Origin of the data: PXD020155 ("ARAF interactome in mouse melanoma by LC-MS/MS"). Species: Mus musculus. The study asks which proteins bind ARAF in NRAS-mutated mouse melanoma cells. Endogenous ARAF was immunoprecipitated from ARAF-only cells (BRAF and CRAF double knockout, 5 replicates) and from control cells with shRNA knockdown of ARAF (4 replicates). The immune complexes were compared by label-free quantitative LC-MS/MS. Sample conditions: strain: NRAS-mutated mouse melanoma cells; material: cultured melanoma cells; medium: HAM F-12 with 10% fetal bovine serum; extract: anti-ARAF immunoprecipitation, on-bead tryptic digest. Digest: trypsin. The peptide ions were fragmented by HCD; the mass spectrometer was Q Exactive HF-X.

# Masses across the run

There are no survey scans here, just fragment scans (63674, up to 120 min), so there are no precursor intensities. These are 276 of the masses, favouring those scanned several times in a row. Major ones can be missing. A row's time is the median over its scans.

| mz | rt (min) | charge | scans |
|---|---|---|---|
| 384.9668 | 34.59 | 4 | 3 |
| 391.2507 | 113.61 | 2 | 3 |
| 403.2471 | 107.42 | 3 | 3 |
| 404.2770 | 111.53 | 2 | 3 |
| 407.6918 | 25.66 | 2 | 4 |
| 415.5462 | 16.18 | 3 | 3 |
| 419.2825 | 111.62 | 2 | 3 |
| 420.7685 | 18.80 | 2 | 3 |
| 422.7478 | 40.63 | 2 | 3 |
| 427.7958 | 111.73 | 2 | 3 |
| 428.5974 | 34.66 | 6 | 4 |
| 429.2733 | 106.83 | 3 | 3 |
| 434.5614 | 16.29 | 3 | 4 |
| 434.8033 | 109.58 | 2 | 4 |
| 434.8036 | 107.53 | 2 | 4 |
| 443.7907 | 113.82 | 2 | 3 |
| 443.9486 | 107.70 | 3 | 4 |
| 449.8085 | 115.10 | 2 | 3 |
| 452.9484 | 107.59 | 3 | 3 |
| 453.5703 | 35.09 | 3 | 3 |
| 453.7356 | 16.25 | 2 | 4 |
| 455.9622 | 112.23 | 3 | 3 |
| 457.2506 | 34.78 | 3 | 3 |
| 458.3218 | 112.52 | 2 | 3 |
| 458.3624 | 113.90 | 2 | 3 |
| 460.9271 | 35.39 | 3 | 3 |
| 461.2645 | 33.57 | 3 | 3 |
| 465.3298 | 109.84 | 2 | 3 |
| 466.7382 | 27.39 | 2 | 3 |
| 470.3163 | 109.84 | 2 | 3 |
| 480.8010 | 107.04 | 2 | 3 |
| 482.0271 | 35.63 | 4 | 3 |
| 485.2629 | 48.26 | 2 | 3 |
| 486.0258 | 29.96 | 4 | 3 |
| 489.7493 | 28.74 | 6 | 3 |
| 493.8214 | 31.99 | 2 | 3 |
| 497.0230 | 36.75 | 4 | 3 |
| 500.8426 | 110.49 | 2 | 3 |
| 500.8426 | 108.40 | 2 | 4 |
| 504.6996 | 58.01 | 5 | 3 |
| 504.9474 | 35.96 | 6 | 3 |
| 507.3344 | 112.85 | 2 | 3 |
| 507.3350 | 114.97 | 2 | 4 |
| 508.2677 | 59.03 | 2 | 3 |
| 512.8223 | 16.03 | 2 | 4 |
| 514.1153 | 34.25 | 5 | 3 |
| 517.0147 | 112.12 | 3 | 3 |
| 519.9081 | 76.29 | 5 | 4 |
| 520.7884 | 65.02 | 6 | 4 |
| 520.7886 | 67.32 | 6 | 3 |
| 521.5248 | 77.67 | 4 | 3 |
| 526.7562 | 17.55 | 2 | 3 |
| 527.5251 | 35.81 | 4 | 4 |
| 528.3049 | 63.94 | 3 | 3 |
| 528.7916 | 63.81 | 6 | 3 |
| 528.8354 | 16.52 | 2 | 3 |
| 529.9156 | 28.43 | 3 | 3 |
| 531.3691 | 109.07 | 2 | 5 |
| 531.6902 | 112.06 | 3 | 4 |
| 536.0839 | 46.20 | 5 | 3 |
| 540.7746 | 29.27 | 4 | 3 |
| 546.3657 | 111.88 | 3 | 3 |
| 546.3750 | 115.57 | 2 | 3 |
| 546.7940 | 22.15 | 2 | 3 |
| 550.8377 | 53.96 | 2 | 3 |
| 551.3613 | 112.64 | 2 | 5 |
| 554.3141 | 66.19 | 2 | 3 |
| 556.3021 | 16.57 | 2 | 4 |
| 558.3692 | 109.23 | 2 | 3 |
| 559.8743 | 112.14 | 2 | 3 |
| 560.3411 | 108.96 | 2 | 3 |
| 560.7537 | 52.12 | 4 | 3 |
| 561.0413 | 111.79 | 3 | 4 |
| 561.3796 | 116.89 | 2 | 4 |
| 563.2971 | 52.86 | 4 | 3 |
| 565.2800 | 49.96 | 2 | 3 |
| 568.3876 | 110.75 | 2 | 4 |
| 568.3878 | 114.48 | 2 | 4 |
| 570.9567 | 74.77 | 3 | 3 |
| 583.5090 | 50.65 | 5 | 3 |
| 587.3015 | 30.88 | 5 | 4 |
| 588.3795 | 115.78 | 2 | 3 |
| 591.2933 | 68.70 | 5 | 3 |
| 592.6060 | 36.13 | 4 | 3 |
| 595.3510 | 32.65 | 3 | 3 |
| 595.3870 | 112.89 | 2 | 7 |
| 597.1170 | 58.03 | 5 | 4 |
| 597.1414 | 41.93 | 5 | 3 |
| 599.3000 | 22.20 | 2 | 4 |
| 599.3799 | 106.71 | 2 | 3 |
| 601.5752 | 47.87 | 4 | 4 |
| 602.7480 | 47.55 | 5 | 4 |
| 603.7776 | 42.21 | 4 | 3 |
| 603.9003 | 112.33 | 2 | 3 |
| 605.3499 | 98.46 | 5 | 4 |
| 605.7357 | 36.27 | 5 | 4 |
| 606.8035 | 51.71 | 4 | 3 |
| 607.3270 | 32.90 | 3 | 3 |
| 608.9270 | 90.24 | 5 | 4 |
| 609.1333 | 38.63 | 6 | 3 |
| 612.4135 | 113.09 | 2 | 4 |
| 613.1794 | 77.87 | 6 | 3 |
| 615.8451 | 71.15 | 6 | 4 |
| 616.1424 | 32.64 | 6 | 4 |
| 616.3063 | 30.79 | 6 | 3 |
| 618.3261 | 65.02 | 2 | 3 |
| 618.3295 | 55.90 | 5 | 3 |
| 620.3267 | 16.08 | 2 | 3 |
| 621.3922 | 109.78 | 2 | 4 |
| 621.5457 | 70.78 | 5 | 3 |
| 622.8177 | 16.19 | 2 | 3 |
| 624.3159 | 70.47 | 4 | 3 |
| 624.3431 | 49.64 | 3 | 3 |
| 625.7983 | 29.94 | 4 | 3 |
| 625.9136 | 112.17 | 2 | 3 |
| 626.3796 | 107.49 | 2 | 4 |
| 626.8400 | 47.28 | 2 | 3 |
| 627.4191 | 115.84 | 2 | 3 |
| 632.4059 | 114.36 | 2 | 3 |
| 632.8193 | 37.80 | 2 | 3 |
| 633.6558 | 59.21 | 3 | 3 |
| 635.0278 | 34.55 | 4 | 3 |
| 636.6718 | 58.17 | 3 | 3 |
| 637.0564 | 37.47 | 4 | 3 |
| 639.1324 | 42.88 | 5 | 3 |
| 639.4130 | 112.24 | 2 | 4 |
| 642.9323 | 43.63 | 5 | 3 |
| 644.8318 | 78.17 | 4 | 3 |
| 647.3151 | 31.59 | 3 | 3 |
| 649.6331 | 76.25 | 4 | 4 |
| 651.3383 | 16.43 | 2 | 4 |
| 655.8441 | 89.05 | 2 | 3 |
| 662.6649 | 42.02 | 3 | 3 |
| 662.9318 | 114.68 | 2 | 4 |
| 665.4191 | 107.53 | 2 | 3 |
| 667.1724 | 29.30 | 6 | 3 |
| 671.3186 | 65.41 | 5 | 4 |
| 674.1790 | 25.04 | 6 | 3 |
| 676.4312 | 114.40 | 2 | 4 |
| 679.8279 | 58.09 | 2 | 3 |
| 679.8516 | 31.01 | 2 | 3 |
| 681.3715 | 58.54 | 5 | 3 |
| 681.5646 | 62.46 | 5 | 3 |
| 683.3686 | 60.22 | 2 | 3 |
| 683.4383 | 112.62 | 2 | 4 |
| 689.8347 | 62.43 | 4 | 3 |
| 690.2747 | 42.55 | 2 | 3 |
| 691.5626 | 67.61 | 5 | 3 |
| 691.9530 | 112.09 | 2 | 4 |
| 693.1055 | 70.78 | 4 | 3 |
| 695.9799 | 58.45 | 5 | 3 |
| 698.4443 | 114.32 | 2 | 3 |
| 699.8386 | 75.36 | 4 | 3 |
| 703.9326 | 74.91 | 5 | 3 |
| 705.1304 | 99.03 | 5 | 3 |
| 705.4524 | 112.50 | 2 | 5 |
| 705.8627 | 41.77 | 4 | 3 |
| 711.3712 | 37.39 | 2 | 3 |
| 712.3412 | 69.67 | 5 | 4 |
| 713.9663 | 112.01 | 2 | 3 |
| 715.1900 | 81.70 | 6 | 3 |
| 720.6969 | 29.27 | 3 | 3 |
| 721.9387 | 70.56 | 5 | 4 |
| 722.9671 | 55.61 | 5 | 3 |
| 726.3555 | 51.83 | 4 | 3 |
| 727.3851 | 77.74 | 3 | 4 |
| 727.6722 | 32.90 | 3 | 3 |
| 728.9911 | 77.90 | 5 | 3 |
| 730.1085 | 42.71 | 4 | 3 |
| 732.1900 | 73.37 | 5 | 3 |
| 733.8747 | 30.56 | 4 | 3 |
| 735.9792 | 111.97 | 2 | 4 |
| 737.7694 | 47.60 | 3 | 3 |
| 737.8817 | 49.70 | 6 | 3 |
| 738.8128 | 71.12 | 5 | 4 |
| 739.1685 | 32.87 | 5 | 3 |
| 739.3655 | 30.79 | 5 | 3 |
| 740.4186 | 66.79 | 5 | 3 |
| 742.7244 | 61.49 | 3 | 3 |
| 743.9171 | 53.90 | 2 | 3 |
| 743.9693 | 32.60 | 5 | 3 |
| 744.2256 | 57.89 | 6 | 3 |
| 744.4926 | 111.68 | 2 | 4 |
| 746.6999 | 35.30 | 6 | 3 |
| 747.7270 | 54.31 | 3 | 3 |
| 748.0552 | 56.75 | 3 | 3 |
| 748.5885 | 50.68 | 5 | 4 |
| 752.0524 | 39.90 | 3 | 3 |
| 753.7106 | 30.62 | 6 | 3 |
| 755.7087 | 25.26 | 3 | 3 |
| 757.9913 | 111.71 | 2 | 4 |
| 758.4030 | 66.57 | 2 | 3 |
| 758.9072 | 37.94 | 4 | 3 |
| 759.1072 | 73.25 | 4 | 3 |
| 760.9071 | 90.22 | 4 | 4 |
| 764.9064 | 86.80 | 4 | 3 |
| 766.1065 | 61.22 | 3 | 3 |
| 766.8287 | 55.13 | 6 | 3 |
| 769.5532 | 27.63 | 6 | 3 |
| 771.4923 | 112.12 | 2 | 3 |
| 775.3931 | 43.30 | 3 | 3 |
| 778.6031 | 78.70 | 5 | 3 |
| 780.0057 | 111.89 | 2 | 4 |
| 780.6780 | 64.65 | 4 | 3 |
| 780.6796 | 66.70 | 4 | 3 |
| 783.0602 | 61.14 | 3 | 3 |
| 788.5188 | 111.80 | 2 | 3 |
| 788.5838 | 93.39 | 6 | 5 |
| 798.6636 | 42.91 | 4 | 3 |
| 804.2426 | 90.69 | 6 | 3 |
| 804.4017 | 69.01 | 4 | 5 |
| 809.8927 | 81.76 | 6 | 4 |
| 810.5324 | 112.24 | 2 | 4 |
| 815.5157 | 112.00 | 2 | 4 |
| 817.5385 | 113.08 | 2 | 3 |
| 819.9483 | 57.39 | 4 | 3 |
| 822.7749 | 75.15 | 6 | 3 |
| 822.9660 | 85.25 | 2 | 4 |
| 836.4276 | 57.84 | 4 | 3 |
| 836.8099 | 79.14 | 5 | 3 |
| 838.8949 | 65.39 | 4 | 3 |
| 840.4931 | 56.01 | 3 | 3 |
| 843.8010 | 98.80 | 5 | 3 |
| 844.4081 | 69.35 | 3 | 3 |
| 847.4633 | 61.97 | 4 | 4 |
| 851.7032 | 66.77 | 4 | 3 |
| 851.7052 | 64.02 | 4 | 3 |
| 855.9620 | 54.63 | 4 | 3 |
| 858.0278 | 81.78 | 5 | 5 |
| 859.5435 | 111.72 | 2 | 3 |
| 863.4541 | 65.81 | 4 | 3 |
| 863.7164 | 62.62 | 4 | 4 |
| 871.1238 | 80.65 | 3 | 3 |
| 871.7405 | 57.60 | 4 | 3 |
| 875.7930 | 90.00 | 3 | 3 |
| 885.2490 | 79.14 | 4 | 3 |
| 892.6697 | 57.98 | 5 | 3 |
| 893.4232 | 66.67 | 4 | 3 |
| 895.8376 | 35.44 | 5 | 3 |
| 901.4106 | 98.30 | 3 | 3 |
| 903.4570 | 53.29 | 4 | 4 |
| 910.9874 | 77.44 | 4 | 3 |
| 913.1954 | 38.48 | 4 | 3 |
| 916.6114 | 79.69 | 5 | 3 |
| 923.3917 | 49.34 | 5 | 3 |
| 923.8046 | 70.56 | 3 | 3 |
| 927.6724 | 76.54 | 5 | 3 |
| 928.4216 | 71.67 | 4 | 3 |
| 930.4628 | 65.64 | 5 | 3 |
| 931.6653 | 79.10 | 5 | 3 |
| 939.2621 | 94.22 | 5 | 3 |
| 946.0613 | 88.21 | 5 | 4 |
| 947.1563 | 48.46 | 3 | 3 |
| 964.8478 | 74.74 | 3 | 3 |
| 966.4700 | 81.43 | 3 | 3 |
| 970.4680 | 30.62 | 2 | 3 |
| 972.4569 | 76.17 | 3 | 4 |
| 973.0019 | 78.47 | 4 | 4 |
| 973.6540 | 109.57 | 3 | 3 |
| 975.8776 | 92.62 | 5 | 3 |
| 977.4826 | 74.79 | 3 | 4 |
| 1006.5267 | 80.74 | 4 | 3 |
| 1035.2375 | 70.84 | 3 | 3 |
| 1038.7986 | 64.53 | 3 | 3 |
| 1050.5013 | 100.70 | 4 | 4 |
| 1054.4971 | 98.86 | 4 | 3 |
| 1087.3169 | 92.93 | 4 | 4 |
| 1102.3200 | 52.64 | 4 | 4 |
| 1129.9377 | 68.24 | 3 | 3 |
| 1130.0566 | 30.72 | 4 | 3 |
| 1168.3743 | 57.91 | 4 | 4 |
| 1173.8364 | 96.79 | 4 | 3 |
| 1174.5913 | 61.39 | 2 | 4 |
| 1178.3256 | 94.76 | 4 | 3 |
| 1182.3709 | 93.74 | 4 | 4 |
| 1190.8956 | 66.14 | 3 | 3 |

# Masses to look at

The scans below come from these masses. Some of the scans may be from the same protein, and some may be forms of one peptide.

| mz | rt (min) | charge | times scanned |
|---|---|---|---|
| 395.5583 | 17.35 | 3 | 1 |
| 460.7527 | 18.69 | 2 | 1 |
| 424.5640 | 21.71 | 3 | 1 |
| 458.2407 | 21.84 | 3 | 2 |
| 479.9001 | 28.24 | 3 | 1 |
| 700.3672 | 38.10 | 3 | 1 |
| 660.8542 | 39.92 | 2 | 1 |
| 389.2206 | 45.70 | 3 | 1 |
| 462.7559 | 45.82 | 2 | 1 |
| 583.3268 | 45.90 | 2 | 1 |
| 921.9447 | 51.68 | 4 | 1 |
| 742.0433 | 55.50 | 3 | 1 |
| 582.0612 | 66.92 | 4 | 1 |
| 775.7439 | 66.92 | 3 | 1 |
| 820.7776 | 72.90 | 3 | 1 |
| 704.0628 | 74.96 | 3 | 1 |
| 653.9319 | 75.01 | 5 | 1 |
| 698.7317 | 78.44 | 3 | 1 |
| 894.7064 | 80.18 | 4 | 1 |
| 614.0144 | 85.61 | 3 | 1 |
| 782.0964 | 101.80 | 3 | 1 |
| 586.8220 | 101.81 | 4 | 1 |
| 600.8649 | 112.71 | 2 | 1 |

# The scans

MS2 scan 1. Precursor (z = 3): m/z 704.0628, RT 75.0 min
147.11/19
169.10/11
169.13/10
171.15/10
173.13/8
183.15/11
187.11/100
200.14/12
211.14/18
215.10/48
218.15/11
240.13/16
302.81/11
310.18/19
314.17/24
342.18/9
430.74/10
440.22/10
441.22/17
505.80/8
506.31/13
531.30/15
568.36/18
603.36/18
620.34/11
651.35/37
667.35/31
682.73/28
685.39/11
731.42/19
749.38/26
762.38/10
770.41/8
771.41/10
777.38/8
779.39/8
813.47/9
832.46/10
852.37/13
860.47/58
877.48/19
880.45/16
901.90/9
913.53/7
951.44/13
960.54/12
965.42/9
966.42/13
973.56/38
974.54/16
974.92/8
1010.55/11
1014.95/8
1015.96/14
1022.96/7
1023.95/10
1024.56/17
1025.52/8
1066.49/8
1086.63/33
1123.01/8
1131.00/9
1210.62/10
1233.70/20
Likeliest peptide: NRIAIYELLFKEGVM[Oxidation]VAK (near certain)
Protein: Small ribosomal subunit protein eS10 (Rps10, P63325)
Ion assignments:
147.11,y1
200.14,y2-H2O
218.15,y2
430.74,b7++
568.36,b5
620.34,y6
682.73,precursor-CH4SO+++
685.39,y7-CH4SO
731.42,b6
749.38,y7
860.47,b7
877.48,y8
973.56,b8
1024.56,y9
1086.63,b9
1233.70,b10

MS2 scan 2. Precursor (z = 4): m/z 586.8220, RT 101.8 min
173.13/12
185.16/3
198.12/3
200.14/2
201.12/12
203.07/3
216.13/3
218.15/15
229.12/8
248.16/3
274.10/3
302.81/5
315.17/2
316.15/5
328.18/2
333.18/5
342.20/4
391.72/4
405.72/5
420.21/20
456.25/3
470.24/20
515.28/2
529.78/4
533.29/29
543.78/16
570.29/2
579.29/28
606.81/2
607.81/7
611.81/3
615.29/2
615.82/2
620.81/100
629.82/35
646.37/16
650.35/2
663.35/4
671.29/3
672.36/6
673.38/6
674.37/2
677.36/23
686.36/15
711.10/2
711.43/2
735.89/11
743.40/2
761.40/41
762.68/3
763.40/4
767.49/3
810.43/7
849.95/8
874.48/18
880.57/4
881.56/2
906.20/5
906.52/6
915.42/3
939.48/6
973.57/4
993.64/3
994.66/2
Likeliest peptide: LARFNAHEFATLVIDILSDAK (near certain)
Protein: ARF GTPase-activating protein GIT2 (Git2, Q9JLQ2)
Ion assignments:
200.14,y2-H2O
201.12,y2-NH3
203.07,internal SD
218.15,y2
229.12,internal ID
274.10,internal SDA
315.17,y3-H2O
316.15,y3-NH3
328.18,b6-H2O++
333.18,y3
342.20,internal IDI
405.72,b7++
420.21,y4
470.24,b8++
515.28,y5-H2O
533.29,y5
543.78,b9++
570.29,b10-H2O++
579.29,b10++
620.81,b11-H2O++
629.82,b11++
646.37,y6
673.38,b6
677.36,b12-H2O++
686.36,b12++
735.89,b13++
743.40,y7-H2O
761.40,y7
810.43,b7
849.95,b15++
874.48,y8
939.48,b8

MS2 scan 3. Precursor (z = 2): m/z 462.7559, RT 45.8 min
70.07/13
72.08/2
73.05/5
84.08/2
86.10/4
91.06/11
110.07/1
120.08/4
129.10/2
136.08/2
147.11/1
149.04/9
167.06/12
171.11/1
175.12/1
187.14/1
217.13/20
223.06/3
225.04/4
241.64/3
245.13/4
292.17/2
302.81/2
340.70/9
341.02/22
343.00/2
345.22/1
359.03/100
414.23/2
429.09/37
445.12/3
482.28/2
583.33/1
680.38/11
Likeliest peptide: PFPTHIGR (near certain)
Protein: ARF GTPase-activating protein GIT2 (Git2, Q9JLQ2)
Ion assignments:
70.07,Imm-P
86.10,Imm-L/I
110.07,Imm-H
120.08,Imm-F
175.12,y1
217.13,a2
241.64,y4++
245.13,b2
292.17,y5++
340.70,y6++
345.22,y3
414.23,y7++
482.28,y4
583.33,y5
680.38,y6

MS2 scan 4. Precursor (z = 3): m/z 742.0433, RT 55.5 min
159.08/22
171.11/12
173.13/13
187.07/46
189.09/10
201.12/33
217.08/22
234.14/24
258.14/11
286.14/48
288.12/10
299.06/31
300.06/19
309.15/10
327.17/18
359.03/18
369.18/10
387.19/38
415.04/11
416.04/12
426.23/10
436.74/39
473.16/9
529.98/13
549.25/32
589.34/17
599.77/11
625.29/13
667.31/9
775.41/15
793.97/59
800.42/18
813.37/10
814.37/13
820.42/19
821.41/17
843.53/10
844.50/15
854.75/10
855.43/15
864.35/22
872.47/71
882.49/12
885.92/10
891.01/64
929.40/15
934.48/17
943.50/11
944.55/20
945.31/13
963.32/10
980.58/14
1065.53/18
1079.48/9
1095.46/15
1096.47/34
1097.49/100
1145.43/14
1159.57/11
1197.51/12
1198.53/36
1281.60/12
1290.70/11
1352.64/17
Likeliest peptide: SEASLHPVLMSEAPWNTRAK (very likely)
Protein: Actin-like protein 6A (Actl6a, Q9Z2N8)
Ion assignments:
189.09,a2
201.12,y2-NH3
217.08,b2
288.12,b3
436.74,y7++
589.34,y5
625.29,b6
775.41,y6
800.42,y14++
821.41,b8
855.43,y7-NH3
872.47,y7
934.48,b9
943.50,y8
1065.53,b10
1159.57,y10
1281.60,b12
1352.64,b13

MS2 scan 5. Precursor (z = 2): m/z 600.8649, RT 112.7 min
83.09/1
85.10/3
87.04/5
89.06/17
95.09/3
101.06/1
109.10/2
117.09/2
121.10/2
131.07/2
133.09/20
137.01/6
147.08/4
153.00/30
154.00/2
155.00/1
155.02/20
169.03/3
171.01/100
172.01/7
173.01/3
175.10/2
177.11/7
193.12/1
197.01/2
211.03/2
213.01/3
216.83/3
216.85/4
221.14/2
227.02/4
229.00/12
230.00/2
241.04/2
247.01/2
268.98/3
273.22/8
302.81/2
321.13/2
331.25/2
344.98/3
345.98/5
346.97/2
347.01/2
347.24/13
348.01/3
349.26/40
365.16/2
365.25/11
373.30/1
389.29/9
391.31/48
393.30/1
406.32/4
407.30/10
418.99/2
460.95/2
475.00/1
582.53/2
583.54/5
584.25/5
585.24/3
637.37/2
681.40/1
Likeliest peptide: unknown

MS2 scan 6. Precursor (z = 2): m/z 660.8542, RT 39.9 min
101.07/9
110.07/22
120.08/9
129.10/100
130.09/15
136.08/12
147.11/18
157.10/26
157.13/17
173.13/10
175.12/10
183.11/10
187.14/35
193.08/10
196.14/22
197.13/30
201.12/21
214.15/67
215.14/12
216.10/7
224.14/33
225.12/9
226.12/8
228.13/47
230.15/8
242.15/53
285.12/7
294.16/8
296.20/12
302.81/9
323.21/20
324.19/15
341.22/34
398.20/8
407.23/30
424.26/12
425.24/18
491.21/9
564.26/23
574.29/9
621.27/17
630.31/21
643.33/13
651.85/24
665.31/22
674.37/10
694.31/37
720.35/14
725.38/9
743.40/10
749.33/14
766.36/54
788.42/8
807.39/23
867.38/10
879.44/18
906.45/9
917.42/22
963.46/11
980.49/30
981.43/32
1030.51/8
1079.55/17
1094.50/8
Likeliest peptide: QLVTITTKENSS (near certain)
Protein: ARF GTPase-activating protein GIT2 (Git2, Q9JLQ2)
Ion assignments:
101.07,a1
193.08,y2
214.15,a2
224.14,b2-H2O
225.12,b2-NH3
242.15,b2
323.21,b3-H2O
324.19,b3-NH3
341.22,b3
424.26,b4-H2O
425.24,b4-NH3
564.26,y5
651.85,precursor-H2O++
665.31,y6
749.33,y7-NH3
766.36,y7
879.44,y8
963.46,y9-NH3
980.49,y9
1079.55,y10

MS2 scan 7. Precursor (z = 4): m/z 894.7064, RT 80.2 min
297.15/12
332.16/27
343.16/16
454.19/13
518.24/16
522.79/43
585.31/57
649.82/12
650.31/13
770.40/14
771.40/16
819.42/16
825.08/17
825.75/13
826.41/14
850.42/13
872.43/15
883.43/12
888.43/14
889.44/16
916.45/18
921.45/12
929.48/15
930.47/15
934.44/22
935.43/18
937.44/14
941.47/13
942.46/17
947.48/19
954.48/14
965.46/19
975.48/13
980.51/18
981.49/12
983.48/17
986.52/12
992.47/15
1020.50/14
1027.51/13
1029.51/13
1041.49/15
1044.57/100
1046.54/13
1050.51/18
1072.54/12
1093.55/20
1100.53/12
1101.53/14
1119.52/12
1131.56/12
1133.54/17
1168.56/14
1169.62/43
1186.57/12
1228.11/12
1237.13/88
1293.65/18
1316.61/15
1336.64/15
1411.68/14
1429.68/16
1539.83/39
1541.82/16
Likeliest peptide: SMLWQGDGLLPDTAEPHSVPSPTLPSTEDVIRK via the M+2 peak (toss-up)
Protein: ARF GTPase-activating protein GIT2 (Git2, Q9JLQ2), if the peptide is right
Ion assignments:
332.16,b3
343.16,internal GDGL
518.24,b4
522.79,y9++
825.08,y23+++
980.51,y18++
1044.57,y9
1101.53,b10
1228.11,y23-H2O++
1237.13,y23++
1293.65,y24++
1539.83,y14

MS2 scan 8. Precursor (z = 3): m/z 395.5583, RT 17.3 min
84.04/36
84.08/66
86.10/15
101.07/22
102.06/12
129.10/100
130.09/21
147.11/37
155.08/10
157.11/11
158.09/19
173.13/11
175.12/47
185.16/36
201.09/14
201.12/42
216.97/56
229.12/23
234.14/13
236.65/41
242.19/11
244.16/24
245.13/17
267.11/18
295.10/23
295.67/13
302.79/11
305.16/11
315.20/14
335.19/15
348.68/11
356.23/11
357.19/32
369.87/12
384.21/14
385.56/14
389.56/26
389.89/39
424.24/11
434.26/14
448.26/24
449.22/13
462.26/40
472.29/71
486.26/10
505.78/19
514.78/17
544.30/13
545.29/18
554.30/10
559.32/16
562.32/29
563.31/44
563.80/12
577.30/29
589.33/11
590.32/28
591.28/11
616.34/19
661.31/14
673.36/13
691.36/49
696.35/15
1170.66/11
Likeliest peptide: RRQQGSPLSR (near certain)
Protein: ARF GTPase-activating protein GIT2 (Git2, Q9JLQ2)
Ion assignments:
84.04,Imm-Q-NH3
86.10,Imm-L/I
101.07,Imm-Q
157.11,b2++
158.09,y1-NH3
175.12,y1
236.65,y4++
245.13,y2-NH3
305.16,b5-NH3++
348.68,b6-NH3++
357.19,b6++
389.56,precursor-H2O+++
389.89,precursor-NH3+++
424.24,b3-NH3
462.26,b8++
472.29,y4
505.78,b9++
514.78,y9++
559.32,y5
616.34,y6
696.35,b6-NH3

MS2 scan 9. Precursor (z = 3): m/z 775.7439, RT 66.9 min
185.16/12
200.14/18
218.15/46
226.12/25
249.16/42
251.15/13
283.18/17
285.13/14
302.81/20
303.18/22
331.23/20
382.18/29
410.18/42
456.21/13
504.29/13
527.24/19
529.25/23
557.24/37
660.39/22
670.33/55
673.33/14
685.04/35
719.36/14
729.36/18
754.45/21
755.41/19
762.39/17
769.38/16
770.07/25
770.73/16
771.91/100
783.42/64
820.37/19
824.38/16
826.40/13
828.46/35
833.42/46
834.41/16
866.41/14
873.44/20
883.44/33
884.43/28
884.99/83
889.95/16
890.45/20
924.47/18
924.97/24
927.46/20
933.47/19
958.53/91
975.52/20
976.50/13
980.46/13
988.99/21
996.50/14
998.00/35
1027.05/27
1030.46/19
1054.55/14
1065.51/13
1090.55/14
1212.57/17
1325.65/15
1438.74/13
Likeliest peptide: SGQHFLIPQRADSLDLSELAK (near certain)
Protein: ARF GTPase-activating protein GIT2 (Git2, Q9JLQ2)
Ion assignments:
200.14,y2-H2O
218.15,y2
226.12,internal PQ
285.13,internal HF
331.23,y3
382.18,a4
410.18,b4
529.25,a5
557.24,b5
660.39,y6
670.33,b6
685.04,y18+++
719.36,b13++
755.41,a7
770.07,precursor-NH3+++
771.91,y14++
783.42,b7
828.46,y15++
833.42,b15++
884.99,y16++
889.95,b16++
890.45,b16++ isotope
924.47,b17-H2O++
924.97,b17-NH3++
933.47,b17++
958.53,y17++
975.52,y9
988.99,b18-H2O++
998.00,b18++
1027.05,y18++
1054.55,b19++
1090.55,y10

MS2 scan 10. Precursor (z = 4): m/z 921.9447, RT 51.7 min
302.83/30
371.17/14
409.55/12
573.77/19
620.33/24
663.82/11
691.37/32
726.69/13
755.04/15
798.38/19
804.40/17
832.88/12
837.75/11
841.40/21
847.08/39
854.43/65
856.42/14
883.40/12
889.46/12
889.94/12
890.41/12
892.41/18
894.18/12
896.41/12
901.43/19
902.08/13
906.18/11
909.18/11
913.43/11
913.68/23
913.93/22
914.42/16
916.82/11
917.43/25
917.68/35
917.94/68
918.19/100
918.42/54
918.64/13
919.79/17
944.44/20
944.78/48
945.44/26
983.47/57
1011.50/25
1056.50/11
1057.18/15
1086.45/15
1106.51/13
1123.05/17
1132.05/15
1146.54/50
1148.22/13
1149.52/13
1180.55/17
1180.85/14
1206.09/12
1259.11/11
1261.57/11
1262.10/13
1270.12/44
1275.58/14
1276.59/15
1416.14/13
Likeliest peptide: unknown

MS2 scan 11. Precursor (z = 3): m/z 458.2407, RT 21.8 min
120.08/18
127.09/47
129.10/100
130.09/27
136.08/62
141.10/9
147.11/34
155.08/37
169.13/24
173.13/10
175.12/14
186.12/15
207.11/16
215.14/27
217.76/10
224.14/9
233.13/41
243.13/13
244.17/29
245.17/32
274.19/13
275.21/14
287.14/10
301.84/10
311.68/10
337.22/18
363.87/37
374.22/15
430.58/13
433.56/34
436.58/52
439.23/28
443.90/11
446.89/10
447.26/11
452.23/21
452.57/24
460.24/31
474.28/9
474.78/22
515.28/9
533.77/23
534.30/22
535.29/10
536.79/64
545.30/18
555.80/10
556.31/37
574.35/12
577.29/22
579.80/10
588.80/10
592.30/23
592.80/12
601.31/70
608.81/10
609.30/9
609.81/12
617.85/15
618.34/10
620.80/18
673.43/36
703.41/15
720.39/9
Likeliest peptide: GPEGERPARFTR (very likely)
Protein: Small ribosomal subunit protein eS10 (Rps10, P63325)
Ion assignments:
120.08,Imm-F
127.09,a2
155.08,b2
175.12,y1
363.87,y9+++
374.22,y6++
452.23,precursor-H2O+++
452.57,precursor-NH3+++
536.79,y9-NH3++
545.30,y9++
601.31,y10-NH3++
609.81,y10++

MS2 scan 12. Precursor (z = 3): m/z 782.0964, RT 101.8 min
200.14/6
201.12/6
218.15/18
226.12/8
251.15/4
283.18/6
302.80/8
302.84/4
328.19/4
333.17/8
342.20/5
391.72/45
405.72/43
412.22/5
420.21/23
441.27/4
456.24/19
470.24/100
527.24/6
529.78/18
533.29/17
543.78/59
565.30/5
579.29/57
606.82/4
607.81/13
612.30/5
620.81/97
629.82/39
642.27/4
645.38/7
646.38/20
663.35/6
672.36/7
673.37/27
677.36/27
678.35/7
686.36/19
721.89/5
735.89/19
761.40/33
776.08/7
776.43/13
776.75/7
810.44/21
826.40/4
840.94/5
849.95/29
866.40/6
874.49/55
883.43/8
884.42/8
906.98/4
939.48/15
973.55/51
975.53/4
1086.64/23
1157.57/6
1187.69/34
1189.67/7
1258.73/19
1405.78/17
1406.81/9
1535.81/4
The same neutral mass as scan 2, at another charge and at about the same time. Recurring here: that scan's b15++, y2, y3, y4, y5, y6, y7 and y8.
Likeliest peptide: LARFNAHEFATLVIDILSDAK (near certain)
Protein: ARF GTPase-activating protein GIT2 (Git2, Q9JLQ2)
Ion assignments:
200.14,y2-H2O
201.12,y2-NH3
218.15,y2
328.19,b6-H2O++
333.17,y3
342.20,internal IDI
405.72,b7++
420.21,y4
441.27,internal LVID
470.24,b8++
533.29,y5
543.78,b9++
579.29,b10++
620.81,b11-H2O++
629.82,b11++
645.38,a6
646.38,y6
673.37,b6
677.36,b12-H2O++
686.36,b12++
735.89,b13++
761.40,y7
776.08,precursor-H2O+++
810.44,b7
840.94,b15-H2O++
849.95,b15++
874.49,y8
939.48,b8
973.55,y9
1086.64,y10
1187.69,y11
1258.73,y12
1405.78,y13

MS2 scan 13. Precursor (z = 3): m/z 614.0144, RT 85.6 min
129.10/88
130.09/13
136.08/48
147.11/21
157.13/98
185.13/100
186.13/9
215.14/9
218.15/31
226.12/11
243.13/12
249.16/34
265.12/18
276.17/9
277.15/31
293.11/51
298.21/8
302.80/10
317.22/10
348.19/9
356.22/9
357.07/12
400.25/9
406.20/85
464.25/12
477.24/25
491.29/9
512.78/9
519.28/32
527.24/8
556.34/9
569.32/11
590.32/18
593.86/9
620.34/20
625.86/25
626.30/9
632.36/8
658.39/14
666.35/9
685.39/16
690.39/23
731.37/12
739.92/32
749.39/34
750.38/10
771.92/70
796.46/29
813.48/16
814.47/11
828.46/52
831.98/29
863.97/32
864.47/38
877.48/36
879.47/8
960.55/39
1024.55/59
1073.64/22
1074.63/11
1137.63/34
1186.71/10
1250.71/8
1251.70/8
Compared with scan 1, the neutral mass is about 270.15 Da lighter. The peaks in common include that scan's y1, y2, y6, y7, y8 and y9. Shifted by that mass: scan 1's b5 to 298.21 (b3 here), b7 to 590.32 (b5 here).
Likeliest peptide: IAIYELLFKEGVM[Oxidation]VAK (near certain)
Protein: Small ribosomal subunit protein eS10 (Rps10, P63325)
Ion assignments:
129.10,y1-H2O
130.09,y1-NH3
136.08,Imm-Y
147.11,y1
157.13,a2
185.13,b2
215.14,internal EL-CO
218.15,y2
243.13,internal EL
249.16,internal IY-CO
265.12,internal YE-CO
276.17,internal FK
277.15,internal IY
293.11,internal YE
298.21,b3
317.22,y3
348.19,internal AIY
356.22,internal ELL
400.25,y4-CH4SO
406.20,internal IYE
464.25,y4
477.24,internal AIYE
512.78,y9++
519.28,internal IYEL
569.32,y10++
590.32,b5
620.34,y6
625.86,y11++
658.39,y12-CH4SO++
685.39,b6-H2O
690.39,y12++
731.37,y7-H2O
739.92,y13-CH4SO++
749.39,y7
771.92,y13++
796.46,y14-CH4SO++
813.48,y8-CH4SO
828.46,y14++
831.98,y15-CH4SO++
863.97,y15++
864.47,y15++ isotope
877.48,y8
960.55,y9-CH4SO
1024.55,y9
1073.64,b9-H2O
1074.63,b9-NH3
1137.63,y10
1186.71,y11-CH4SO
1250.71,y11

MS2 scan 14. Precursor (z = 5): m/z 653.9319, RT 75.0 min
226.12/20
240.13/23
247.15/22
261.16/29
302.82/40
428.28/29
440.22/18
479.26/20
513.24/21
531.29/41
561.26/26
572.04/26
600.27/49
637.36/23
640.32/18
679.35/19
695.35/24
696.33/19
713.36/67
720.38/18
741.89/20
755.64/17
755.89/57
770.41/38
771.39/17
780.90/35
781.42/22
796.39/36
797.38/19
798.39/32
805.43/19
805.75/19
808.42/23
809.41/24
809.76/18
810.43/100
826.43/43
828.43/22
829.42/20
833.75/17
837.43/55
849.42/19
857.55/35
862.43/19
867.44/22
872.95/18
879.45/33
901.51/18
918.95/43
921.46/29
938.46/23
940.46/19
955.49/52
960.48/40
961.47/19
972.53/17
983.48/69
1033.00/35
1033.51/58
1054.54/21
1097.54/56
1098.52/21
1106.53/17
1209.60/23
Likeliest peptide: FVEGEVVRGRWPGSSLYYEVEILSHDNK (very likely)
Protein: Delta(14)-sterol reductase LBR (Lbr, Q3U9G9)
Ion assignments:
247.15,b2
261.16,y2
440.22,internal LYY
513.24,y4
600.27,y5
695.35,y6-H2O
696.33,y6-NH3
713.36,y6
808.42,y7-H2O
809.41,y7-NH3
826.43,y7
918.95,y16-NH3++
938.46,y8-NH3
955.49,y8
960.48,b17++
1033.00,b18-H2O++
1033.51,b18-NH3++
1054.54,y9
1097.54,b19-H2O++
1106.53,b19++

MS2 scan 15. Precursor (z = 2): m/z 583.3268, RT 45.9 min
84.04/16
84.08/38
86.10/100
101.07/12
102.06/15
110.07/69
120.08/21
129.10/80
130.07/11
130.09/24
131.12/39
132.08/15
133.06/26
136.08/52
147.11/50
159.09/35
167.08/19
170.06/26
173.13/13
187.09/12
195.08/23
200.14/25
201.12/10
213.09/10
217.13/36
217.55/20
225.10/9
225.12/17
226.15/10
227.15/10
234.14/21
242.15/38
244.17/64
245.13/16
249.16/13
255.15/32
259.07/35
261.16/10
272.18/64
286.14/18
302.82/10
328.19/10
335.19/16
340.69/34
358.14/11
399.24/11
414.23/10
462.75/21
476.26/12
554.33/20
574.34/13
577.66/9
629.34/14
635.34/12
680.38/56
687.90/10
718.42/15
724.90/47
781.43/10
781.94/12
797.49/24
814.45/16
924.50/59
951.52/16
Against scan 3, the neutral mass is about 241.14 Da heavier. Shared peaks include that scan's y6, y6++ and y7++.
Likeliest peptide: LQPFPTHIGR (very likely)
Protein: ARF GTPase-activating protein GIT2 (Git2, Q9JLQ2)
Ion assignments:
84.04,Imm-Q-NH3
86.10,Imm-L/I
101.07,Imm-Q
110.07,Imm-H
120.08,Imm-F
225.12,b2-NH3
242.15,b2
340.69,y6++
414.23,y7++
462.75,y8++
680.38,y6
924.50,y8

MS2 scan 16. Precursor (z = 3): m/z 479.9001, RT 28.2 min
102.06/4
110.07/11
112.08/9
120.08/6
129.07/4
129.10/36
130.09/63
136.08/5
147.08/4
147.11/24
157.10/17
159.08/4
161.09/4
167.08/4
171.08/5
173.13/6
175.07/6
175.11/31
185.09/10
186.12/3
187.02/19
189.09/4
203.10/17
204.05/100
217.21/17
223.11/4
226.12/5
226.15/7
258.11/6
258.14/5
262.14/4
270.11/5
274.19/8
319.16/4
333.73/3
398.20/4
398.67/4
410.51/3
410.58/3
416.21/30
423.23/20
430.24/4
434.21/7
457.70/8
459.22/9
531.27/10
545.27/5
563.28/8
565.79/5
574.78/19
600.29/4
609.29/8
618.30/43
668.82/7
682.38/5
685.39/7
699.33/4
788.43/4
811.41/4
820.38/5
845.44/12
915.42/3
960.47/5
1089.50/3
Likeliest peptide: TTSSTDGPKFPGDK (near certain)
Protein: CCR4-NOT transcription complex subunit 2 (Cnot2, Q8C5L3)
Ion assignments:
120.08,Imm-F
129.10,y1-H2O
130.09,y1-NH3
147.08,internal SS-CO
147.11,y1
161.09,internal TS-CO
171.08,internal TS-H2O
175.07,internal SS
175.11,a2
185.09,b2-H2O
189.09,internal TS
203.10,b2
226.15,internal PK
262.14,y2
270.11,internal DGP
319.16,y3
398.20,y4-H2O
416.21,y4
423.23,y8++
430.24,internal GPKF
531.27,y10++
545.27,y5-H2O
563.28,y5
574.78,y11++
609.29,y12-H2O++
618.30,y12++
668.82,y13++
788.43,y7
845.44,y8
960.47,y9

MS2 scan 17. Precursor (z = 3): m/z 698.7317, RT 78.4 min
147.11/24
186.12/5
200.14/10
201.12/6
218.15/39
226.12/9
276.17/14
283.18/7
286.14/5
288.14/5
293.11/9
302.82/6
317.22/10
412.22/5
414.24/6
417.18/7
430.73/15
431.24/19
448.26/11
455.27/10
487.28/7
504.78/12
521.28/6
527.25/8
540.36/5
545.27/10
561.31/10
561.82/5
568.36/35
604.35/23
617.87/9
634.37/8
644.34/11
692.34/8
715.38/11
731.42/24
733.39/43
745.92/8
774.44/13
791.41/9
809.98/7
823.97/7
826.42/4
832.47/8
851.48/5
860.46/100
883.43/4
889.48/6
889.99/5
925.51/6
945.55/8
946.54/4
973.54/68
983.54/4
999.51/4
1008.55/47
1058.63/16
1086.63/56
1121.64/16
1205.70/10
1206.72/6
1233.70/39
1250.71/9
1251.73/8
Against scan 1, this peptide measures about 15.99 Da lighter. Shared peaks include scan 1's b6, b7, b7++, b8, b9, b10, y1 and y2. Moved by the same mass: scan 1's y6 to 604.35, y7 to 733.39, y9 to 1008.55.
Likeliest peptide: NRIAIYELLFKEGVMVAK (near certain)
Protein: Small ribosomal subunit protein eS10 (Rps10, P63325)
Ion assignments:
147.11,y1
200.14,y2-H2O
201.12,y2-NH3
218.15,y2
276.17,b5-NH3++
286.14,internal EGV
288.14,internal GVM
293.11,internal YE
317.22,y3
414.24,internal KEGV
417.18,internal EGVM
430.73,b7++
431.24,y8++
448.26,y4
455.27,b4
487.28,b8++
504.78,y9++
540.36,a5
568.36,b5
604.35,y6
617.87,y11++
715.38,y7-H2O
731.42,b6
733.39,y7
745.92,b12++
774.44,b13++
823.97,b14++
860.46,b7
889.48,b15++
945.55,a8
973.54,b8
1008.55,y9
1058.63,a9
1086.63,b9
1121.64,y10
1205.70,a10
1233.70,b10

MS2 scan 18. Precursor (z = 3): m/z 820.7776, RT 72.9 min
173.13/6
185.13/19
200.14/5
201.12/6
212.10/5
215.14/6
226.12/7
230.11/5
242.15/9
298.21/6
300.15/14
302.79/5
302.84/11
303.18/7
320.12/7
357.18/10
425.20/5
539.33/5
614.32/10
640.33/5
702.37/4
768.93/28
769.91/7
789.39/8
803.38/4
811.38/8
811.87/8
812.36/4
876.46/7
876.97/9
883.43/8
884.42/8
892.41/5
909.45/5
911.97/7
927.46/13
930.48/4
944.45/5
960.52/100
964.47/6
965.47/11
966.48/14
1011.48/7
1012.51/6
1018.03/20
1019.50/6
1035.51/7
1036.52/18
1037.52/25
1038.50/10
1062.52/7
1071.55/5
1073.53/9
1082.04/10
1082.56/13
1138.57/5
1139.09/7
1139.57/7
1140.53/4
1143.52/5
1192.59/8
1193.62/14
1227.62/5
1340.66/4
Likeliest peptide: ALLQDPASQPVLPQPQMAFPRR (very likely)
Protein: Mitotic deacetylase associated SANT domain protein (Mideas, E9Q2I4)
Ion assignments:
185.13,b2
298.21,b3
357.18,internal LQD
614.32,y10++
768.93,y13++
876.46,y15++
960.52,y17++
1018.03,y18++
1073.53,y19-NH3++

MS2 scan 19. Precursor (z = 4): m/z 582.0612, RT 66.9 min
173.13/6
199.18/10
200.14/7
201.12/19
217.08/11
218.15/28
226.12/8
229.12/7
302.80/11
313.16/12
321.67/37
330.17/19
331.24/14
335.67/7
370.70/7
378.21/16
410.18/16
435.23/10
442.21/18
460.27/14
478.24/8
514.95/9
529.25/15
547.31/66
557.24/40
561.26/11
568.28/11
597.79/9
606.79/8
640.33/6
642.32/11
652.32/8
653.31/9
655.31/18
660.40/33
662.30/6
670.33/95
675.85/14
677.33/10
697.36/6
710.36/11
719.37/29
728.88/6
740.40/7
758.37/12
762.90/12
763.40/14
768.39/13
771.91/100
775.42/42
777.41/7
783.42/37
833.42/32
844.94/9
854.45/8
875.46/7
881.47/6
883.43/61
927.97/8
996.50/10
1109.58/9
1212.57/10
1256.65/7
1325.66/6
The same neutral mass as scan 9, in a different charge state and at about the same time. The peaks in common include that scan's b6, b7, b13++, b15++, y2, y3, y6 and y14++.
Likeliest peptide: SGQHFLIPQRADSLDLSELAK (near certain)
Protein: ARF GTPase-activating protein GIT2 (Git2, Q9JLQ2)
Ion assignments:
200.14,y2-H2O
201.12,y2-NH3
217.08,internal SE
218.15,y2
226.12,internal PQ
229.12,internal LD
330.17,internal LSE
331.24,y3
335.67,b6++
410.18,b4
460.27,y4
514.95,y14+++
529.25,a5
547.31,y5
557.24,b5
568.28,internal PQRAD
652.32,b6-H2O
653.31,b6-NH3
655.31,internal PQRADS
660.40,y6
670.33,b6
675.85,b12++
710.36,b13-H2O++
719.37,b13++
762.90,y14-H2O++
763.40,y14-NH3++
771.91,y14++
775.42,y7
783.42,b7
833.42,b15++

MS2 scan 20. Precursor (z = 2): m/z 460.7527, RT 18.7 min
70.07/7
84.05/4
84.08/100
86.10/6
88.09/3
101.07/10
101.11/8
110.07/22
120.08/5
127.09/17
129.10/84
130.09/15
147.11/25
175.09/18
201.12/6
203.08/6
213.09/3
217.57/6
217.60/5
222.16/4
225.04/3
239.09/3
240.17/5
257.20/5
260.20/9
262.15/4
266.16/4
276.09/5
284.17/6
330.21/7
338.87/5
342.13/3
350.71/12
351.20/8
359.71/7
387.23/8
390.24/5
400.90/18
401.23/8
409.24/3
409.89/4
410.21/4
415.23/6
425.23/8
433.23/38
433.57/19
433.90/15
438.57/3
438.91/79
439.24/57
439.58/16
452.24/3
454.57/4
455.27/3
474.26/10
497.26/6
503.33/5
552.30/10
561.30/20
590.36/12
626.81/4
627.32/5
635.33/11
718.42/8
Likeliest peptide: AMQSLKSR (very likely)
Protein: Small ribosomal subunit protein eS10 (Rps10, P63325)
Ion assignments:
84.05,Imm-Q-NH3
84.08,Imm-K-NH3
86.10,Imm-L/I
101.07,Imm-Q
101.11,Imm-K
175.09,a2
203.08,b2
262.15,y2
350.71,y6-H2O++
351.20,y6-NH3++
359.71,y6++
390.24,y3
425.23,y7++
452.24,precursor-NH3++
503.33,y4
590.36,y5
718.42,y6

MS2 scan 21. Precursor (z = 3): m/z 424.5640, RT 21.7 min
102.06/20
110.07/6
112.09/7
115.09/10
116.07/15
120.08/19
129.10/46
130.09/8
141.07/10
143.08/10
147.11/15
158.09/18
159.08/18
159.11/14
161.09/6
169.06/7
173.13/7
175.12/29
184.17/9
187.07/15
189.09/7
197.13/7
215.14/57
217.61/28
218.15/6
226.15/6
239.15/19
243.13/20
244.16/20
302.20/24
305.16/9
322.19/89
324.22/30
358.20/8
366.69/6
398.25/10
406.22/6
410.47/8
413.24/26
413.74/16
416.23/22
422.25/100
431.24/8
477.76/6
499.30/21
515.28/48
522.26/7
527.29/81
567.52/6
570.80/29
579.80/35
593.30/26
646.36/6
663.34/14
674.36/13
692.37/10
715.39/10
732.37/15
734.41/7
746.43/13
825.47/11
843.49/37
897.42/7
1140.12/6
Likeliest peptide: LEGEPSMRKPK (near certain)
Protein: Mitotic deacetylase associated SANT domain protein (Mideas, E9Q2I4)
Ion assignments:
102.06,Imm-E
112.09,Imm-R-NH3
129.10,y1-H2O
130.09,y1-NH3
147.11,y1
215.14,a2
226.15,y2-H2O
243.13,b2
244.16,y2
413.24,y7-H2O++
413.74,y7-NH3++
422.25,y7++
477.76,y8-H2O++
515.28,y9++
570.80,y10-H2O++
579.80,y10++
825.47,y7-H2O
843.49,y7

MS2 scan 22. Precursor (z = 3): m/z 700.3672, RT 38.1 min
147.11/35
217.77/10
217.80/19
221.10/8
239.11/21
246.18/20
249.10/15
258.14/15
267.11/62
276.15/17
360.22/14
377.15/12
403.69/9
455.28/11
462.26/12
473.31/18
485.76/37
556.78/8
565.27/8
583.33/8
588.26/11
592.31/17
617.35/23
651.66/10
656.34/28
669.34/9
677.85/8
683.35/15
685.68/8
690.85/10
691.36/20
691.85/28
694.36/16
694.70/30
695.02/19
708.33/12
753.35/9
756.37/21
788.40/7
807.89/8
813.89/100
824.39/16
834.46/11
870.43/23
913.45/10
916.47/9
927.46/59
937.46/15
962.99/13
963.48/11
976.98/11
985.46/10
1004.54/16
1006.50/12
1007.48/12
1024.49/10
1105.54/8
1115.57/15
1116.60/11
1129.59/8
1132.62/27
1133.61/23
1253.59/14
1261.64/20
Likeliest peptide: RSTRVPGTDAAAQAEDLNVK (near certain)
Protein: Mitotic deacetylase associated SANT domain protein (Mideas, E9Q2I4)
Ion assignments:
147.11,y1
246.18,y2
360.22,y3
473.31,y4
485.76,b9++
556.78,b11++
583.33,b5-NH3
592.31,b12++
656.34,b13++
683.35,b14-NH3++
691.85,b14++
694.36,precursor-H2O+++
694.70,precursor-NH3+++
756.37,b15++
788.40,y7
813.89,b16++
870.43,b17++
916.47,y8
927.46,b18++
962.99,y19-H2O++
963.48,y19-NH3++
976.98,b19++
1129.59,y11

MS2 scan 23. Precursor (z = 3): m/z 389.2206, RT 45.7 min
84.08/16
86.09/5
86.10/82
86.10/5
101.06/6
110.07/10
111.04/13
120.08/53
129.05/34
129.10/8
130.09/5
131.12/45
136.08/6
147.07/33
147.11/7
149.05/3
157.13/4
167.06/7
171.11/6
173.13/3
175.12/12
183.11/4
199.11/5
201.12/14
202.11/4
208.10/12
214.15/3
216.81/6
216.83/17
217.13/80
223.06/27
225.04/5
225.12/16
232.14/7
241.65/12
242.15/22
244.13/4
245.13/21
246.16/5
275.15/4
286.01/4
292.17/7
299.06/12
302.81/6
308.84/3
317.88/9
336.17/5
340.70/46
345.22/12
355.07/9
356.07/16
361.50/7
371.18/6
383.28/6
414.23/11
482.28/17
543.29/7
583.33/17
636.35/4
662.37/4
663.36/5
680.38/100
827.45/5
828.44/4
Same neutral mass as scan 15, in a different charge state and at about the same time. The peaks in common include scan 15's b2, y6, y6++ and y7++.
Likeliest peptide: LQPFPTHIGR (near certain)
Protein: ARF GTPase-activating protein GIT2 (Git2, Q9JLQ2)
Ion assignments:
86.10,Imm-L/I
110.07,Imm-H
120.08,Imm-F
171.11,internal IG
175.12,y1
199.11,internal PT
214.15,a2
217.13,internal PF-CO
225.12,b2-NH3
232.14,y2
241.65,y4++
242.15,b2
245.13,internal PF
292.17,y5++
308.84,y8+++
336.17,internal PTH
340.70,y6++
345.22,y3
414.23,y7++
482.28,y4
583.33,b5
662.37,y6-H2O
663.36,y6-NH3
680.38,y6
827.45,y7

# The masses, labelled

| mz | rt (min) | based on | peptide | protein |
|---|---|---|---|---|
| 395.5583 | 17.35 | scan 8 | RRQQGSPLSR | Git2 |
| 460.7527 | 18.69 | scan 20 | AMQSLKSR | Rps10 |
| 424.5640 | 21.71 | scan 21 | LEGEPSMRKPK | Mideas |
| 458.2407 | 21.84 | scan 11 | GPEGERPARFTR | Rps10 |
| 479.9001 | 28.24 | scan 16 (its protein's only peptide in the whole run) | TTSSTDGPKFPGDK | Cnot2 (rests on one peptide) |
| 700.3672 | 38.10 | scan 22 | RSTRVPGTDAAAQAEDLNVK | Mideas |
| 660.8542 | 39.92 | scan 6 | QLVTITTKENSS | Git2 |
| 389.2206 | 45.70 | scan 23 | LQPFPTHIGR | Git2 |
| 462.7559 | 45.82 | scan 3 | PFPTHIGR | Git2 |
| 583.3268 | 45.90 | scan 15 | LQPFPTHIGR | Git2 |
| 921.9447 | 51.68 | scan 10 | unknown | - |
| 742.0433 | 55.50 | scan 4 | SEASLHPVLMSEAPWNTRAK | Actl6a |
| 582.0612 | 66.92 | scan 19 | SGQHFLIPQRADSLDLSELAK | Git2 |
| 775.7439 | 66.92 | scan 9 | SGQHFLIPQRADSLDLSELAK | Git2 |
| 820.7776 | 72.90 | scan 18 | ALLQDPASQPVLPQPQMAFPRR | Mideas |
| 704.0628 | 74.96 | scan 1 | NRIAIYELLFKEGVM[Oxidation]VAK | Rps10 |
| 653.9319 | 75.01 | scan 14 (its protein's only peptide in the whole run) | FVEGEVVRGRWPGSSLYYEVEILSHDNK | Lbr (rests on one peptide) |
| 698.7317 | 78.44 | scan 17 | NRIAIYELLFKEGVMVAK | Rps10 |
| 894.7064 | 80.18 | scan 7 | SMLWQGDGLLPDTAEPHSVPSPTLPSTEDVIRK via the M+2 peak (uncertain) | Git2, if the peptide is right |
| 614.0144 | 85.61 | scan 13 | IAIYELLFKEGVM[Oxidation]VAK | Rps10 |
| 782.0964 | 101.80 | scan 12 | LARFNAHEFATLVIDILSDAK | Git2 |
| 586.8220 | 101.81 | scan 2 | LARFNAHEFATLVIDILSDAK | Git2 |
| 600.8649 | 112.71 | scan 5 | unknown | - |

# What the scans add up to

- Scans 1, 11, 13, 17 and 20: 4 peptides of Small ribosomal subunit protein eS10 (Rps10, P63325). These scans cover residues 7-24, 48-55 and 108-119 of its 165 residues.
- Scans 2, 3, 6, 8, 9, 12, 15, 19 and 23: 6 peptides of ARF GTPase-activating protein GIT2 (Git2, Q9JLQ2). These scans cover residues 243-263, 333-363, 490-499 and 697-708 of its 708 residues. Scan 7 may belong here too.
- Scans 18, 21 and 22: 3 peptides of Mitotic deacetylase associated SANT domain protein (Mideas, E9Q2I4). These scans cover residues 319-340 and 563-593 of its 1089 residues.